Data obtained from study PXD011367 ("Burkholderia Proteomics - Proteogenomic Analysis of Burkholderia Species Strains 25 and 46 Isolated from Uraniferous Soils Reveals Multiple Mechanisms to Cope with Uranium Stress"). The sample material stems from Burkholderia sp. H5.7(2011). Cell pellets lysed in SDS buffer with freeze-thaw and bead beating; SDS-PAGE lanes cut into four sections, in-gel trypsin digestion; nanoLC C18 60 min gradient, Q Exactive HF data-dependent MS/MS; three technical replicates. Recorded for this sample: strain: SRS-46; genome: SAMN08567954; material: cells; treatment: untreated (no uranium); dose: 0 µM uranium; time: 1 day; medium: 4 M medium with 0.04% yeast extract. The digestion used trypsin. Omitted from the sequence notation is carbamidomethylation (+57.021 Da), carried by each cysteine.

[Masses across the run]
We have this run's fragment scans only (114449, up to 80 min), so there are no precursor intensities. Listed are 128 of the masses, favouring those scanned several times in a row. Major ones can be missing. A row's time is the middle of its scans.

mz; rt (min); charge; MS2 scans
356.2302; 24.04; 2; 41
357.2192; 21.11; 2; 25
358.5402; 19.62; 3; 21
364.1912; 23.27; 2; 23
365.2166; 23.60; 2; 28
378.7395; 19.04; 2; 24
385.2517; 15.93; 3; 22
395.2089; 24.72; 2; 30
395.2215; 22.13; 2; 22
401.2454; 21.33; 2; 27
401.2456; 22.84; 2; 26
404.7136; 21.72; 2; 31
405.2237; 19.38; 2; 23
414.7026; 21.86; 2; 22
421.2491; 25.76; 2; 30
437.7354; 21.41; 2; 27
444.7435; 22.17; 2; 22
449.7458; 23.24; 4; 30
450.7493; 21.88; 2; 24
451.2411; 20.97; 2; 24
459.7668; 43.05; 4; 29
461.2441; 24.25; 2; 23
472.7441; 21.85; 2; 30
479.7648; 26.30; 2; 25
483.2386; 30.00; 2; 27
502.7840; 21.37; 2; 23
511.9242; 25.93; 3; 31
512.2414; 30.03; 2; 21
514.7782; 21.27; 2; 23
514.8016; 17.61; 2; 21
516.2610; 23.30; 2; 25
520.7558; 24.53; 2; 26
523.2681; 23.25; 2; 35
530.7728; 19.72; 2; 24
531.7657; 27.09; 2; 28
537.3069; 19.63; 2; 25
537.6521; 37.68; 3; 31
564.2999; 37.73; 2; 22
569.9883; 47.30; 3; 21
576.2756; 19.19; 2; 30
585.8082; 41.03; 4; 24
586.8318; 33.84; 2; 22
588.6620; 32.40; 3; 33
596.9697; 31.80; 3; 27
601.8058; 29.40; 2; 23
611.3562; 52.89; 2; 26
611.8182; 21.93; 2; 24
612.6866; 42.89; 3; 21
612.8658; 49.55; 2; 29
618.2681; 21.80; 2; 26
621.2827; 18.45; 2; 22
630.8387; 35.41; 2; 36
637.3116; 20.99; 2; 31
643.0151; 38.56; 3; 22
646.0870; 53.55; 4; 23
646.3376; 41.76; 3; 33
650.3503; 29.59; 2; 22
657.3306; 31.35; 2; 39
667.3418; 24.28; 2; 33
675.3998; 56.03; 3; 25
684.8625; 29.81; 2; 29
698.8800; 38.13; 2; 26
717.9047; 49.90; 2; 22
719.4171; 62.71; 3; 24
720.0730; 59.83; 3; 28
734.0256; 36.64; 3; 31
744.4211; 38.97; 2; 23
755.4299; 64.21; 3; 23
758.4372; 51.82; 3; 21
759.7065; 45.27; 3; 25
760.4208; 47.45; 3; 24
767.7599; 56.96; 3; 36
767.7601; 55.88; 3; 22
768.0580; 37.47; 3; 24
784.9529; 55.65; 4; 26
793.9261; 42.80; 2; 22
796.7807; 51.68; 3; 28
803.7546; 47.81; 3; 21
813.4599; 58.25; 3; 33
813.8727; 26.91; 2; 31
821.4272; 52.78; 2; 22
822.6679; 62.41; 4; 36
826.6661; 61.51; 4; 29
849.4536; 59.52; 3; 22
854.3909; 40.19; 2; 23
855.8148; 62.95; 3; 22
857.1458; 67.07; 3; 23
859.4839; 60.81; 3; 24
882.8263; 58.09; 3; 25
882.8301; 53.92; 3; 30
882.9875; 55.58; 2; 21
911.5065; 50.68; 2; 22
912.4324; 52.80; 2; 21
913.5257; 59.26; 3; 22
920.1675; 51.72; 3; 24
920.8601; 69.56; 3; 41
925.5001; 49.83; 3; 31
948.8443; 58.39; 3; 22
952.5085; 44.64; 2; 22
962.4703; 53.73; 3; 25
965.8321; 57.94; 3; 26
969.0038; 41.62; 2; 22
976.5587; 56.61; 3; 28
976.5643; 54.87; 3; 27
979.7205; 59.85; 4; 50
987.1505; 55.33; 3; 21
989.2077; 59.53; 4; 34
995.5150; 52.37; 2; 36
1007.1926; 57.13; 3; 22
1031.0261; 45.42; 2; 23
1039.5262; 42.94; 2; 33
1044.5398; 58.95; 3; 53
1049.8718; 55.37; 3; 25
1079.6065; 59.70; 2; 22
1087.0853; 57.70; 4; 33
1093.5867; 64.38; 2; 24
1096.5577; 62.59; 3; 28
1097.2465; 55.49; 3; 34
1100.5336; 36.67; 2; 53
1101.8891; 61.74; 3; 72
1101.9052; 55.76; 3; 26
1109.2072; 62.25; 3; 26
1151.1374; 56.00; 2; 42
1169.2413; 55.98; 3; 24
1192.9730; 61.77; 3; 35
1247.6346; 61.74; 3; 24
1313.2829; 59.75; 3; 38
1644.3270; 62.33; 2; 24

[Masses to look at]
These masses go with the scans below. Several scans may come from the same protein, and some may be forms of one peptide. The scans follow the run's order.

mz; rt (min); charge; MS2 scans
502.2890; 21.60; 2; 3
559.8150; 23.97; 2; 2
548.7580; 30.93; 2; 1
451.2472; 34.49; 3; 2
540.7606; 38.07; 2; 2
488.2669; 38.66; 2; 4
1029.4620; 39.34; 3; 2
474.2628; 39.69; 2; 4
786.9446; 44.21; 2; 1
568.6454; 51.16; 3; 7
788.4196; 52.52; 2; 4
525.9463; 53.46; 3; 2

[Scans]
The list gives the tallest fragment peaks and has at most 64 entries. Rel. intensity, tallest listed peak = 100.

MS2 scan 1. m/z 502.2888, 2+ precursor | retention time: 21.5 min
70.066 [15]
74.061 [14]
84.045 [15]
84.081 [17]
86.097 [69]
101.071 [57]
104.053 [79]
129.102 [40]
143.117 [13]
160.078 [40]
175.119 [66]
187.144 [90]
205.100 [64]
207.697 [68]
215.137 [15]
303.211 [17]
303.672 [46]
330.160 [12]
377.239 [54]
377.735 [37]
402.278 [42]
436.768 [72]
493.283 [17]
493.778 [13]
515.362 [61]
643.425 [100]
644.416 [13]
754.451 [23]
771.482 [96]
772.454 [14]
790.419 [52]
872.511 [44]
Annotation: y1 +R (175.119), y2 +K (303.211), y3 +V (402.278), y4 +I (515.362), y5 +Q (643.425), y6 +Q (771.482), y7^2+ +T (436.768), y6-NH3 (754.451), y6-NH3^2+ (377.735), a2 (205.100), prec-H2O^2+ (493.283), prec-NH3^2+ (493.778), imm(T) (74.061), imm(Q-NH3) (84.045), imm(K-NH3) (84.081), imm(L/I) (86.097), imm(Q) (101.071), imm(M) (104.053)
Match: MTQQIVKR
Estimated confidence: confident
Lower-ranked matches: none
Protein: DNA topoisomerase (WK57_16015, A0AA40UZQ4, Burkholderia ubonensis)

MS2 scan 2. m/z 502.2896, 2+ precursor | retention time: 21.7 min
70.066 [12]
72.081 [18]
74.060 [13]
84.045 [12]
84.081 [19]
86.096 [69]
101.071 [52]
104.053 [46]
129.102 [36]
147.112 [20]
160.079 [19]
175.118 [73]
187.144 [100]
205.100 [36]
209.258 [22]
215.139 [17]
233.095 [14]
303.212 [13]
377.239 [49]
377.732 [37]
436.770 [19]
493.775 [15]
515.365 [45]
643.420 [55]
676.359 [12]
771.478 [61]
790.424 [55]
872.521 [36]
The same precursor as scan 1 and at about the same time. Shared peaks include that scan's y1, y2, y4, y5, y6 and y7^2+.
Annotation: y1 +R (175.118), y2 +K (303.212), y4 +IV (515.365), y5 +Q (643.420), y6 +Q (771.478), y7 +T (872.521), y7^2+ (436.770), b2 +MT (233.095), y6-NH3^2+ (377.732), a2 (205.100), prec-NH3^2+ (493.775), imm(V) (72.081), imm(T) (74.060), imm(Q-NH3) (84.045), imm(K-NH3) (84.081), imm(L/I) (86.096), imm(Q) (101.071), imm(M) (104.053)
Match: MTQQIVKR
Estimated confidence: confident
Lower-ranked matches: none
Protein: DNA topoisomerase (WK57_16015, A0AA40UZQ4, Burkholderia ubonensis)

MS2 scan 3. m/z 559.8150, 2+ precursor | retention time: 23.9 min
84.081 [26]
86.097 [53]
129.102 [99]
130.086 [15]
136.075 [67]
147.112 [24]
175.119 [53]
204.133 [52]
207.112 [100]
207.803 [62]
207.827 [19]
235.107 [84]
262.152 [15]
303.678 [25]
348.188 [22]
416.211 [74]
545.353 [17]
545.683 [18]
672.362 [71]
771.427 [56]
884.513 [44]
Annotation: y1 +K (147.112), y2 +G (204.133), y4 +PD (416.211), y6 +KQ (672.362), y7 +V (771.427), y8 +L (884.513), b2 +AY (235.107), b3 +L (348.188), y1-H2O (129.102), y1-NH3 (130.086), a2 (207.112), imm(K-NH3) (84.081), imm(L/I) (86.097), imm(Y) (136.075)
Match: AYLVKQPDGK
Estimated confidence: confident
Lower-ranked matches: none
Protein: DNA topoisomerase (WK57_16015, A0AA40UZQ4, Burkholderia ubonensis)

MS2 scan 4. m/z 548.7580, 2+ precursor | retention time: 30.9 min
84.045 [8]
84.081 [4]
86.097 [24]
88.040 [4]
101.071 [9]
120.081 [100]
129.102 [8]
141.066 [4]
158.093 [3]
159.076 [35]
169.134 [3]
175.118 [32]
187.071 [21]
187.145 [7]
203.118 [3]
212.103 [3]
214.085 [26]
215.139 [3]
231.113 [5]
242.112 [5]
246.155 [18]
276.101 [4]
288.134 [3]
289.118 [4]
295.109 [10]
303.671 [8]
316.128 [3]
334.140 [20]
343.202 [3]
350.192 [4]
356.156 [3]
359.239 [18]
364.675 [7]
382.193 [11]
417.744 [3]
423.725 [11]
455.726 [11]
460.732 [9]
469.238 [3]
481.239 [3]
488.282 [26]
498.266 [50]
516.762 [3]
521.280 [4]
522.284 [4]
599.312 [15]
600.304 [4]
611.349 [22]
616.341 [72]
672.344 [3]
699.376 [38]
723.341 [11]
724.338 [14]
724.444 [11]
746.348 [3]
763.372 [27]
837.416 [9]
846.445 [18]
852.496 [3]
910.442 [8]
Annotation: y1 +R (175.118), y2 +A (246.155), y3 +I (359.239), y4 +E (488.282), y5 +Q (616.341), y6 +M[+15.9949] (763.372), y6^2+ (382.193), y7 +F (910.442), y7^2+ (455.726), b2 +DA (187.071), b3 +F (334.140), y1-NH3 (158.093), y5-NH3 (599.312), y6-CH4SO (699.376), y6-NH3 (746.348), y6-CH4SO^2+ (350.192), y7-CH4SO (846.445), y7-CH4SO^2+ (423.725), b3-H2O (316.128), a1 (88.040), a2 (159.076), prec-CH4SO^2+ (516.762), internal M[+15.9949]Q (276.101), internal FM[+15.9949] (295.109), imm(E-H2O) (84.045), imm(L/I) (86.097), imm(Q) (101.071), imm(F) (120.081)
Match: DAFM[+15.9949]QEIAR
Estimated confidence: confident
Lower-ranked matches: none
Protein: DNA topoisomerase (WK57_16015, A0AA40UZQ4, Burkholderia ubonensis)

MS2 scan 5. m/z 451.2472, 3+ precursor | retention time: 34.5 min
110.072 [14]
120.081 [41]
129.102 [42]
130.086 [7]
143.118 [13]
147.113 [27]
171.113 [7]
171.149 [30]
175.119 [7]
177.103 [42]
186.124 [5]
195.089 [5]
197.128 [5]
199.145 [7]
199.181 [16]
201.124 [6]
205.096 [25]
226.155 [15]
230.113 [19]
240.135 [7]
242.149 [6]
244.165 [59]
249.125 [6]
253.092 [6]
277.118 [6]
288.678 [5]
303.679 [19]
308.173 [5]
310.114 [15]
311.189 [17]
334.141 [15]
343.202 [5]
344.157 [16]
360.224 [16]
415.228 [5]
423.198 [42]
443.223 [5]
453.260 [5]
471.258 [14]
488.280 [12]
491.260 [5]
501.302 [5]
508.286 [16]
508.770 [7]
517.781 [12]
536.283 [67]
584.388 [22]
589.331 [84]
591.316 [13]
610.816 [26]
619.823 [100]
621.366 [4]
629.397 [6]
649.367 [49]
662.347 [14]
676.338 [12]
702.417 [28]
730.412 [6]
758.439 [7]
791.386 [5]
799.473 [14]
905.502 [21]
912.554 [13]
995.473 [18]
Annotation: y1 +K (147.113), y2 +P (244.165), y4 +KE (501.302), y5 +K (629.397), y6 +E (758.439), y7 +F (905.502), y7^2+ (453.260), y8^2+ +E (517.781), y9^2+ +F (591.316), y10^2+ +G (619.823), b2 +IG (171.113), y1-H2O (129.102), y1-NH3 (130.086), y2-H2O (226.155), y4-H2O^2+ (242.149), y8-H2O^2+ (508.770), y10-H2O^2+ (610.816), a2 (143.118), internal GFE (334.141), imm(F) (120.081)
Match: IGFEFEKKEPK
Estimated confidence: confident
Lower-ranked matches: none
Protein: DNA topoisomerase (WK57_16015, A0AA40UZQ4, Burkholderia ubonensis)
Likely also present: IGHDILITQNVK, 3+, precursor 450.93. Ions: b3 (308.173), y3 (360.224), b4 (423.198), y4 (488.280), b5 (536.283), y5 (589.331), b6 (649.367), y6 (702.417)

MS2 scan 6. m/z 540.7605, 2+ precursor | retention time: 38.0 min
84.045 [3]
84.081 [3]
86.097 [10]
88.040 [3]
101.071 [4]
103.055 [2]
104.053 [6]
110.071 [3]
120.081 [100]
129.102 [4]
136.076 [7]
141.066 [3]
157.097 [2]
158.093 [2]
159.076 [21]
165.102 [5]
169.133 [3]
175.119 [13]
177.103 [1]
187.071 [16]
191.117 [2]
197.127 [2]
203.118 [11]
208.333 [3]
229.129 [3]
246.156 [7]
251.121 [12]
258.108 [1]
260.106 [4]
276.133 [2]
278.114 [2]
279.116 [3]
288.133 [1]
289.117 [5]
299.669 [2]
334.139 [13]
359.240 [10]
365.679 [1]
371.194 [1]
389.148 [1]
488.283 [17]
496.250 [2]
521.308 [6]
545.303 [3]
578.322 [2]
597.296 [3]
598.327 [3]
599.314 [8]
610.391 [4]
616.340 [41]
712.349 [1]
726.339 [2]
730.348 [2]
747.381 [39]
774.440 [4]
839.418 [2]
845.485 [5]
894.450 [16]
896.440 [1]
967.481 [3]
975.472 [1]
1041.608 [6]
Compared with scan 4, the neutral mass is about 16.00 Da lighter. The peaks in common include that scan's b2, b3, y1, y2, y3, y4 and y5. Shifted by that mass: scan 4's y6 to 747.381, y7 to 894.450.
Annotation: y1 +R (175.119), y2 +A (246.156), y3 +I (359.240), y4 +E (488.283), y5 +Q (616.340), y6 +M (747.381), y7 +F (894.450), b2 +DA (187.071), b3 +F (334.139), y1-NH3 (158.093), y2-NH3 (229.129), y5-H2O (598.327), y5-NH3 (599.314), y5-H2O^2+ (299.669), y6-NH3 (730.348), y6-NH3^2+ (365.679), a1 (88.040), a2 (159.076), internal FM-CO (251.121), internal QE (258.108), internal MQ (260.106), internal FM (279.116), internal QEI (371.194), internal MQE (389.148), imm(E-H2O) (84.045), imm(L/I) (86.097), imm(Q) (101.071), imm(M) (104.053), imm(F) (120.081)
Match: DAFMQEIAR
Estimated confidence: confident
Lower-ranked matches: none
Protein: DNA topoisomerase (WK57_16015, A0AA40UZQ4, Burkholderia ubonensis)
Likely also present: FQIEHQIETAYSR, 3+, precursor 541.27. Ions: b2 (276.133), y4 (496.250), y5 (597.296), y6 (726.339), y8 (967.481)

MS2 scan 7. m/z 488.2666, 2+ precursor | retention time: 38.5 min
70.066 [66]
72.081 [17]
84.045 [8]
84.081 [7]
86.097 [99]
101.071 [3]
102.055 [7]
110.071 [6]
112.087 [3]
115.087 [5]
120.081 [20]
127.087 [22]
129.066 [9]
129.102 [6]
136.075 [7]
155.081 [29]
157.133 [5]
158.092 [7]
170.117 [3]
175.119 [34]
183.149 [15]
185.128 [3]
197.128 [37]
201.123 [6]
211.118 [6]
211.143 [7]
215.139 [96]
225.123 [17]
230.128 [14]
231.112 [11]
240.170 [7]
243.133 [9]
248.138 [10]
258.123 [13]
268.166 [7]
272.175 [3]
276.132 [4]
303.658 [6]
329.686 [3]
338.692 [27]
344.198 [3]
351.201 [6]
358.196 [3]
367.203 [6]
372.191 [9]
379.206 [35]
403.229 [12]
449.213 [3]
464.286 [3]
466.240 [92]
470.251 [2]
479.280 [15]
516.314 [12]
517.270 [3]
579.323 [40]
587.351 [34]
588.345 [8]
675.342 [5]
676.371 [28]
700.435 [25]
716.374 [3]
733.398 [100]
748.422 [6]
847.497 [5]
Annotation: y1 +R (175.119), y3 +GF (379.206), y4 +S (466.240), y5 +L (579.323), y6 +P (676.371), y6^2+ (338.692), y7 +G (733.398), y7^2+ (367.203), b2 +EI (243.133), y1-NH3 (158.092), y4-NH3 (449.213), y6-H2O^2+ (329.686), y7-NH3 (716.374), y7-H2O^2+ (358.196), b2-H2O (225.123), a1 (102.055), a2 (215.139), internal GP-CO (127.087), internal GP (155.081), internal PL-CO (183.149), internal LS (201.123), internal PL (211.143), internal IGP (268.166), imm(P) (70.066), imm(E-H2O) (84.045), imm(L/I) (86.097), imm(R-NH3) (112.087), imm(F) (120.081)
Match: EIGPLSGFR
Estimated confidence: confident
Lower-ranked matches: none
Protein: DNA topoisomerase (WK57_16015, A0AA40UZQ4, Burkholderia ubonensis)

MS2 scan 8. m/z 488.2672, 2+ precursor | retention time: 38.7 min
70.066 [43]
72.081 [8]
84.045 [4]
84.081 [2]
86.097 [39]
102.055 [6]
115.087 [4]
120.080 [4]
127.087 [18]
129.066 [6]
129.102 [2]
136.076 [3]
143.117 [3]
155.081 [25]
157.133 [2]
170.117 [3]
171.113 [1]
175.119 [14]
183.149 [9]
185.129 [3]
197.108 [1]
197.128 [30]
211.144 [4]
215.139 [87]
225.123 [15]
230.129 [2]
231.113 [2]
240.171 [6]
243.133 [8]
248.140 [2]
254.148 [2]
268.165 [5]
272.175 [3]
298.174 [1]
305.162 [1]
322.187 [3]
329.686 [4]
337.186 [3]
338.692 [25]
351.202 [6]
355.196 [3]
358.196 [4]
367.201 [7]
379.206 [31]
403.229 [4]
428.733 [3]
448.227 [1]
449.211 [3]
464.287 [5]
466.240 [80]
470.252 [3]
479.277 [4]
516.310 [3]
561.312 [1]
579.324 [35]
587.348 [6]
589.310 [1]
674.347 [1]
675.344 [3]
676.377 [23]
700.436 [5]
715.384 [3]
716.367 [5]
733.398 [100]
The same precursor as scan 7 and at about the same time. Shared peaks include scan 7's y1, y3, y4, y5, y6, y6^2+, y7 and y7^2+.
Annotation: y1 +R (175.119), y2 +F (322.187), y3 +G (379.206), y4 +S (466.240), y5 +L (579.324), y6 +P (676.377), y6^2+ (338.692), y7 +G (733.398), y7^2+ (367.201), b2 +EI (243.133), y2-NH3 (305.162), y4-H2O (448.227), y4-NH3 (449.211), y5-H2O (561.312), y6-H2O^2+ (329.686), y7-H2O (715.384), y7-NH3 (716.367), y7-H2O^2+ (358.196), b2-H2O (225.123), a1 (102.055), a2 (215.139), internal GP-CO (127.087), internal IG-CO (143.117), internal GP (155.081), internal IG (171.113), internal PL-CO (183.149), internal PL (211.144), internal IGP (268.165), internal PLS (298.174), internal GPLS (355.196), imm(P) (70.066), imm(E-H2O) (84.045), imm(L/I) (86.097), imm(F) (120.080)
Match: EIGPLSGFR
Estimated confidence: confident
Lower-ranked matches: none
Protein: DNA topoisomerase (WK57_16015, A0AA40UZQ4, Burkholderia ubonensis)

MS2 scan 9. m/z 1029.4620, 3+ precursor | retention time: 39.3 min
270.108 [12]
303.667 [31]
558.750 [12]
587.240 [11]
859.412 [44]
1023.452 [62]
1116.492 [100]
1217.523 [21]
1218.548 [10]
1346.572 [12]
Annotation: y8 (859.412), y10 +PC (1116.492), y10^2+ (558.750), y11 +T (1217.523), y12 +E (1346.572), b9 (1023.452), internal PGD (270.108)
Match: AKEYDSDTIPGDYATLETPCPNCGGQVK
Estimated confidence: tentative
Lower-ranked matches: none
Protein: DNA topoisomerase (WK57_16015, A0AA40UZQ4, Burkholderia ubonensis), if the peptide is right

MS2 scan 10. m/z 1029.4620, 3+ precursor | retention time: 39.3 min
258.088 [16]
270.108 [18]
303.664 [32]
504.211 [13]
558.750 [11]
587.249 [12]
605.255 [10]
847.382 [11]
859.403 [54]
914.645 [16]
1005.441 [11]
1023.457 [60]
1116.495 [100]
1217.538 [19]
Annotation: y8 (859.403), y10 +PC (1116.495), y10^2+ (558.750), y11 +T (1217.538), b9 (1023.457), b9-H2O (1005.441), internal PC (258.088), internal PGD (270.108), internal PGDYA (504.211), internal PGDYAT (605.255)
Match: AKEYDSDTIPGDYATLETPCPNCGGQVK
Estimated confidence: tentative
Lower-ranked matches: none
Protein: DNA topoisomerase (WK57_16015, A0AA40UZQ4, Burkholderia ubonensis), if the peptide is right

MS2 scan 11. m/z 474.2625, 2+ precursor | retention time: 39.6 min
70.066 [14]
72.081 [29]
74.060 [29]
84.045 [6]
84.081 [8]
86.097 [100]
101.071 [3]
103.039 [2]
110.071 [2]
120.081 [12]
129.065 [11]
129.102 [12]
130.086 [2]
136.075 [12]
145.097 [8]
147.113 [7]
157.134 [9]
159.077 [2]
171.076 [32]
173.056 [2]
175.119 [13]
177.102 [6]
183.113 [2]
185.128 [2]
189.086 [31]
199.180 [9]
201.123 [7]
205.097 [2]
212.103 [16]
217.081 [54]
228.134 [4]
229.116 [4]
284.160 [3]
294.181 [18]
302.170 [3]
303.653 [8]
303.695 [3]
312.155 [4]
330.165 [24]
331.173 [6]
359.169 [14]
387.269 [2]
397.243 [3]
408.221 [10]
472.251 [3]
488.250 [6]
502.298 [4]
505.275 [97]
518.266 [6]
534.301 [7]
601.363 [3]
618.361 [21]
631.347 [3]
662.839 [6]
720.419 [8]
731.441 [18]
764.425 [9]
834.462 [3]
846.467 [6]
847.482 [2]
Annotation: y1 +K (147.113), y2 +F (294.181), y3 +N (408.221), y4 +P (505.275), y5 +L (618.361), y6 +L (731.441), y7 +D (846.467), b2 +TD (217.081), b3 +L (330.165), y1-H2O (129.102), y1-NH3 (130.086), y4-NH3 (488.250), b3-H2O (312.155), a1 (74.060), a2 (189.086), a3 (302.170), internal DL-CO (201.123), internal PN (212.103), internal DL (229.116), internal PNF (359.169), internal LPNF (472.251), imm(P) (70.066), imm(K-NH3) (84.081), imm(L/I) (86.097), imm(F) (120.081)
Match: TDLLPNFK
Estimated confidence: confident
Lower-ranked matches: none
Protein: DNA topoisomerase (WK57_16015, A0AA40UZQ4, Burkholderia ubonensis)

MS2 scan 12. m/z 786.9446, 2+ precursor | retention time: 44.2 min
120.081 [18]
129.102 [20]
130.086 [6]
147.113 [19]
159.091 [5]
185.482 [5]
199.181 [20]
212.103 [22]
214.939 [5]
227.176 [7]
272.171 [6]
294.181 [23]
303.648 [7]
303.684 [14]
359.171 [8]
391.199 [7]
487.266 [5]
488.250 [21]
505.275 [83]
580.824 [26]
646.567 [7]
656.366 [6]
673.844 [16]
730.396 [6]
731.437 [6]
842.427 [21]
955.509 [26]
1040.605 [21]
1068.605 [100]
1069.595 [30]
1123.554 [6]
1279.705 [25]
Relative to scan 11, this peptide measures about 625.36 Da heavier. Shared peaks include scan 11's y1, y2, y4 and y6. Moved by the same mass: scan 11's b2 to 842.427 (b8 here), b3 to 955.509 (b9 here).
Annotation: y1 +K (147.113), y2 +F (294.181), y4 +PN (505.275), y6 +LL (731.437), y10^2+ (580.824), y12^2+ +AD (673.844), y13^2+ +L (730.396), b2 +LL (227.176), b8 (842.427), b9 +L (955.509), b10 +L (1068.605), b12 +PN (1279.705), y1-H2O (129.102), y1-NH3 (130.086), y3-NH3 (391.199), y4-H2O (487.266), y4-NH3 (488.250), a2 (199.181), a10 (1040.605), internal PN (212.103), internal PNF (359.171), imm(F) (120.081)
Match: LLADGRTDLLPNFK
Estimated confidence: confident
Lower-ranked matches: none
Protein: DNA topoisomerase (WK57_16015, A0AA40UZQ4, Burkholderia ubonensis)

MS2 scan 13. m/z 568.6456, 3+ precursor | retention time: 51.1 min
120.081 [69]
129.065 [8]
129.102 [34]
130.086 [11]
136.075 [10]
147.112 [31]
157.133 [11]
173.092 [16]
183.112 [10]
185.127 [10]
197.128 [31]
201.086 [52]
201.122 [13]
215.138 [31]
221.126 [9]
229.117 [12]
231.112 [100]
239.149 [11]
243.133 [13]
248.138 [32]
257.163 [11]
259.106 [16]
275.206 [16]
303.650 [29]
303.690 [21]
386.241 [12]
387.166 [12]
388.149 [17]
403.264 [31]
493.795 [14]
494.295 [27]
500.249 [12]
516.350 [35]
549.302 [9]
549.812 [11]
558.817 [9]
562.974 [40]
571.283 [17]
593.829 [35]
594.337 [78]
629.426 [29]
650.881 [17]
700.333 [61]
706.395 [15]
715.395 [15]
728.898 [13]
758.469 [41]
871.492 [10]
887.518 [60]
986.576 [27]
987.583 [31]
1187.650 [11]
Annotation: y1 +K (147.112), y2 +K (275.206), y3 +Q (403.264), y4 +L (516.350), y5 +L (629.426), y6 +E (758.469), y7 +E (887.518), y8 +V (986.576), y8^2+ (493.795), y10^2+ +AE (593.829), y1-H2O (129.102), y1-NH3 (130.086), y3-NH3 (386.241), y9-H2O^2+ (549.302), y9-NH3^2+ (549.812), y12-NH3^2+ (706.395), b2-NH3 (259.106), b3-H2O (387.166), b3-NH3 (388.149), b4-H2O (500.249), b5-H2O (571.283), b6-H2O (700.333), a2 (248.138), prec-NH3^3+ (562.974), internal IA-CO (157.133), internal AE-CO (173.092), internal IA (185.127), internal AE (201.086), internal EV-CO (201.122), internal EI-CO (215.138), internal EV (229.117), internal EI (243.133), imm(F) (120.081), y8 isotope (987.583)
Match: QFEIAEVEELLQKK
Estimated confidence: confident
Lower-ranked matches: none
Protein: DNA topoisomerase (WK57_16015, A0AA40UZQ4, Burkholderia ubonensis)

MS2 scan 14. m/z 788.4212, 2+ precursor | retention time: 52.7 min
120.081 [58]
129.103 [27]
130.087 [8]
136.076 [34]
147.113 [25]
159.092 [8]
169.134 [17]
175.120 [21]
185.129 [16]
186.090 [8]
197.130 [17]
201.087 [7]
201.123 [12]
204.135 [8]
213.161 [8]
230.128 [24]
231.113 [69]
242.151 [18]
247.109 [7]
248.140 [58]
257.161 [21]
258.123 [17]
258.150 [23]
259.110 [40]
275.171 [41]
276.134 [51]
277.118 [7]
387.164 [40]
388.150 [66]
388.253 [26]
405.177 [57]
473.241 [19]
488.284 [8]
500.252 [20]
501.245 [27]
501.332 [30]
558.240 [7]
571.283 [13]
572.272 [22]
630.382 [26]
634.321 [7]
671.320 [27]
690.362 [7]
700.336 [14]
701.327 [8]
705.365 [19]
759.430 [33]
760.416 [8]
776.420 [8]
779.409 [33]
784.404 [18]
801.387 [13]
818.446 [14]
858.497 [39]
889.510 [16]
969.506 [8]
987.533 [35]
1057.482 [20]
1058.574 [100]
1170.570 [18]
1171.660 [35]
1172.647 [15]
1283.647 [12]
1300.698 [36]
Relative to scan 13, the neutral mass is about 128.09 Da lighter. Shared peaks include scan 13's y1. Moved by the same mass: scan 13's y3 to 275.171 (y2 here), y4 to 388.253 (y3 here), y6 to 630.382 (y5 here), y7 to 759.430 (y6 here), y8 to 858.497 (y7 here).
Annotation: y1 +K (147.113), y2 +Q (275.171), y3 +L (388.253), y5 +EL (630.382), y6 +E (759.430), y7 +V (858.497), y8 +E (987.533), y9 +A (1058.574), y10 +I (1171.660), y11 +E (1300.698), b2 +QF (276.134), b3 +E (405.177), y1-H2O (129.103), y1-NH3 (130.087), y2-H2O (257.161), b2-H2O (258.123), b2-NH3 (259.110), b3-H2O (387.164), b3-NH3 (388.150), b4-H2O (500.252), b5-H2O (571.283), b5-NH3 (572.272), b6-H2O (700.336), b9-H2O (1057.482), b10-H2O (1170.570), b11-H2O (1283.647), a2 (248.140), prec-H2O^2+ (779.409), internal IA (185.129), internal AE (201.087), internal LQ (242.151), internal FE (277.118), imm(F) (120.081)
Match: QFEIAEVEELLQK
Estimated confidence: confident
Lower-ranked matches: none
Protein: DNA topoisomerase (WK57_16015, A0AA40UZQ4, Burkholderia ubonensis)

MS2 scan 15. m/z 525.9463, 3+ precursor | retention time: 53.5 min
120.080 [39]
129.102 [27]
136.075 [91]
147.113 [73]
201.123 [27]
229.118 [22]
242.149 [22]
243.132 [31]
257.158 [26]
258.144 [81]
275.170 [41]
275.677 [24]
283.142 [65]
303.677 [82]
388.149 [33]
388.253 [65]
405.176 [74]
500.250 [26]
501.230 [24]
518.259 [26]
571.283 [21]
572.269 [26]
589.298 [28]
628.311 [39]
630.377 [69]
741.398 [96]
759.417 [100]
Same neutral mass as scan 14, at another charge. Recurring here: that scan's b3, y1, y2, y3, y5 and y6.
Annotation: y1 +K (147.113), y2 +Q (275.170), y3 +L (388.253), y5 +EL (630.377), y6 +E (759.417), b3 +QFE (405.176), b4 +I (518.259), b5 +A (589.298), y1-H2O (129.102), y2-H2O (257.158), y2-NH3 (258.144), b3-NH3 (388.149), b4-H2O (500.250), b4-NH3 (501.230), b5-H2O (571.283), b5-NH3 (572.269), internal EV-CO (201.123), internal EV (229.118), internal LQ (242.149), internal EI (243.132), imm(F) (120.080)
Match: QFEIAEVEELLQK
Estimated confidence: confident
Lower-ranked matches: none
Protein: DNA topoisomerase (WK57_16015, A0AA40UZQ4, Burkholderia ubonensis)

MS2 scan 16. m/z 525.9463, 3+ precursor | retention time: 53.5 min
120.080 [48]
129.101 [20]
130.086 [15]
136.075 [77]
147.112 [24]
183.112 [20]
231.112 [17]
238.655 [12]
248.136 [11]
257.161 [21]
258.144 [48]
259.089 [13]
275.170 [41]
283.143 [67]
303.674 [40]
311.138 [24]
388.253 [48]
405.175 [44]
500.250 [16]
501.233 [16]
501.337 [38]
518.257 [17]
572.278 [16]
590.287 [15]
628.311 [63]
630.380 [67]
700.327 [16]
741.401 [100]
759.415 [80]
The same precursor as scan 15 and at about the same time. The peaks in common include that scan's b3, b4, y1, y2, y3, y5 and y6.
Annotation: y1 +K (147.112), y2 +Q (275.170), y3 +L (388.253), y4 +L (501.337), y5 +E (630.380), y6 +E (759.415), b3 +QFE (405.175), b4 +I (518.257), y1-H2O (129.101), y1-NH3 (130.086), y2-H2O (257.161), y2-NH3 (258.144), b4-H2O (500.250), b4-NH3 (501.233), b6-H2O (700.327), a2 (248.136), internal EE (259.089), imm(F) (120.080)
Match: QFEIAEVEELLQK
Estimated confidence: confident
Lower-ranked matches: none
Protein: DNA topoisomerase (WK57_16015, A0AA40UZQ4, Burkholderia ubonensis)

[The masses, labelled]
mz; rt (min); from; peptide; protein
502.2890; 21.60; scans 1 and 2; MTQQIVKR; DNA topoisomerase (A0AA40UZQ4)
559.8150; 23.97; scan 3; AYLVKQPDGK; DNA topoisomerase (A0AA40UZQ4)
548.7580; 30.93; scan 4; DAFM[+15.9949]QEIAR; DNA topoisomerase (A0AA40UZQ4)
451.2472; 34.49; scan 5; IGFEFEKKEPK; DNA topoisomerase (A0AA40UZQ4)
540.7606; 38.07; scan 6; DAFMQEIAR; DNA topoisomerase (A0AA40UZQ4)
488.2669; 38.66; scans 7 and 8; EIGPLSGFR; DNA topoisomerase (A0AA40UZQ4)
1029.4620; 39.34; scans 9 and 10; AKEYDSDTIPGDYATLETPCPNCGGQVK (uncertain); DNA topoisomerase (A0AA40UZQ4), if the peptide is right
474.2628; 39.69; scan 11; TDLLPNFK; DNA topoisomerase (A0AA40UZQ4)
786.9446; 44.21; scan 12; LLADGRTDLLPNFK; DNA topoisomerase (A0AA40UZQ4)
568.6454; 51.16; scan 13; QFEIAEVEELLQKK; DNA topoisomerase (A0AA40UZQ4)
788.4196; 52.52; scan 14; QFEIAEVEELLQK; DNA topoisomerase (A0AA40UZQ4)
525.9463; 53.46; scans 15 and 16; QFEIAEVEELLQK; DNA topoisomerase (A0AA40UZQ4)

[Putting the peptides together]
- Scans 1, 2, 3, 4, 5, 6, 7, 8, 11, 12, 13, 14, 15 and 16: 9 peptides of DNA topoisomerase (WK57_16015, A0AA40UZQ4, Burkholderia ubonensis). These scans cover residues 591-607, 658-680, 778-791 and 801-821 of its 865 residues. Scans 9 and 10 may belong here too.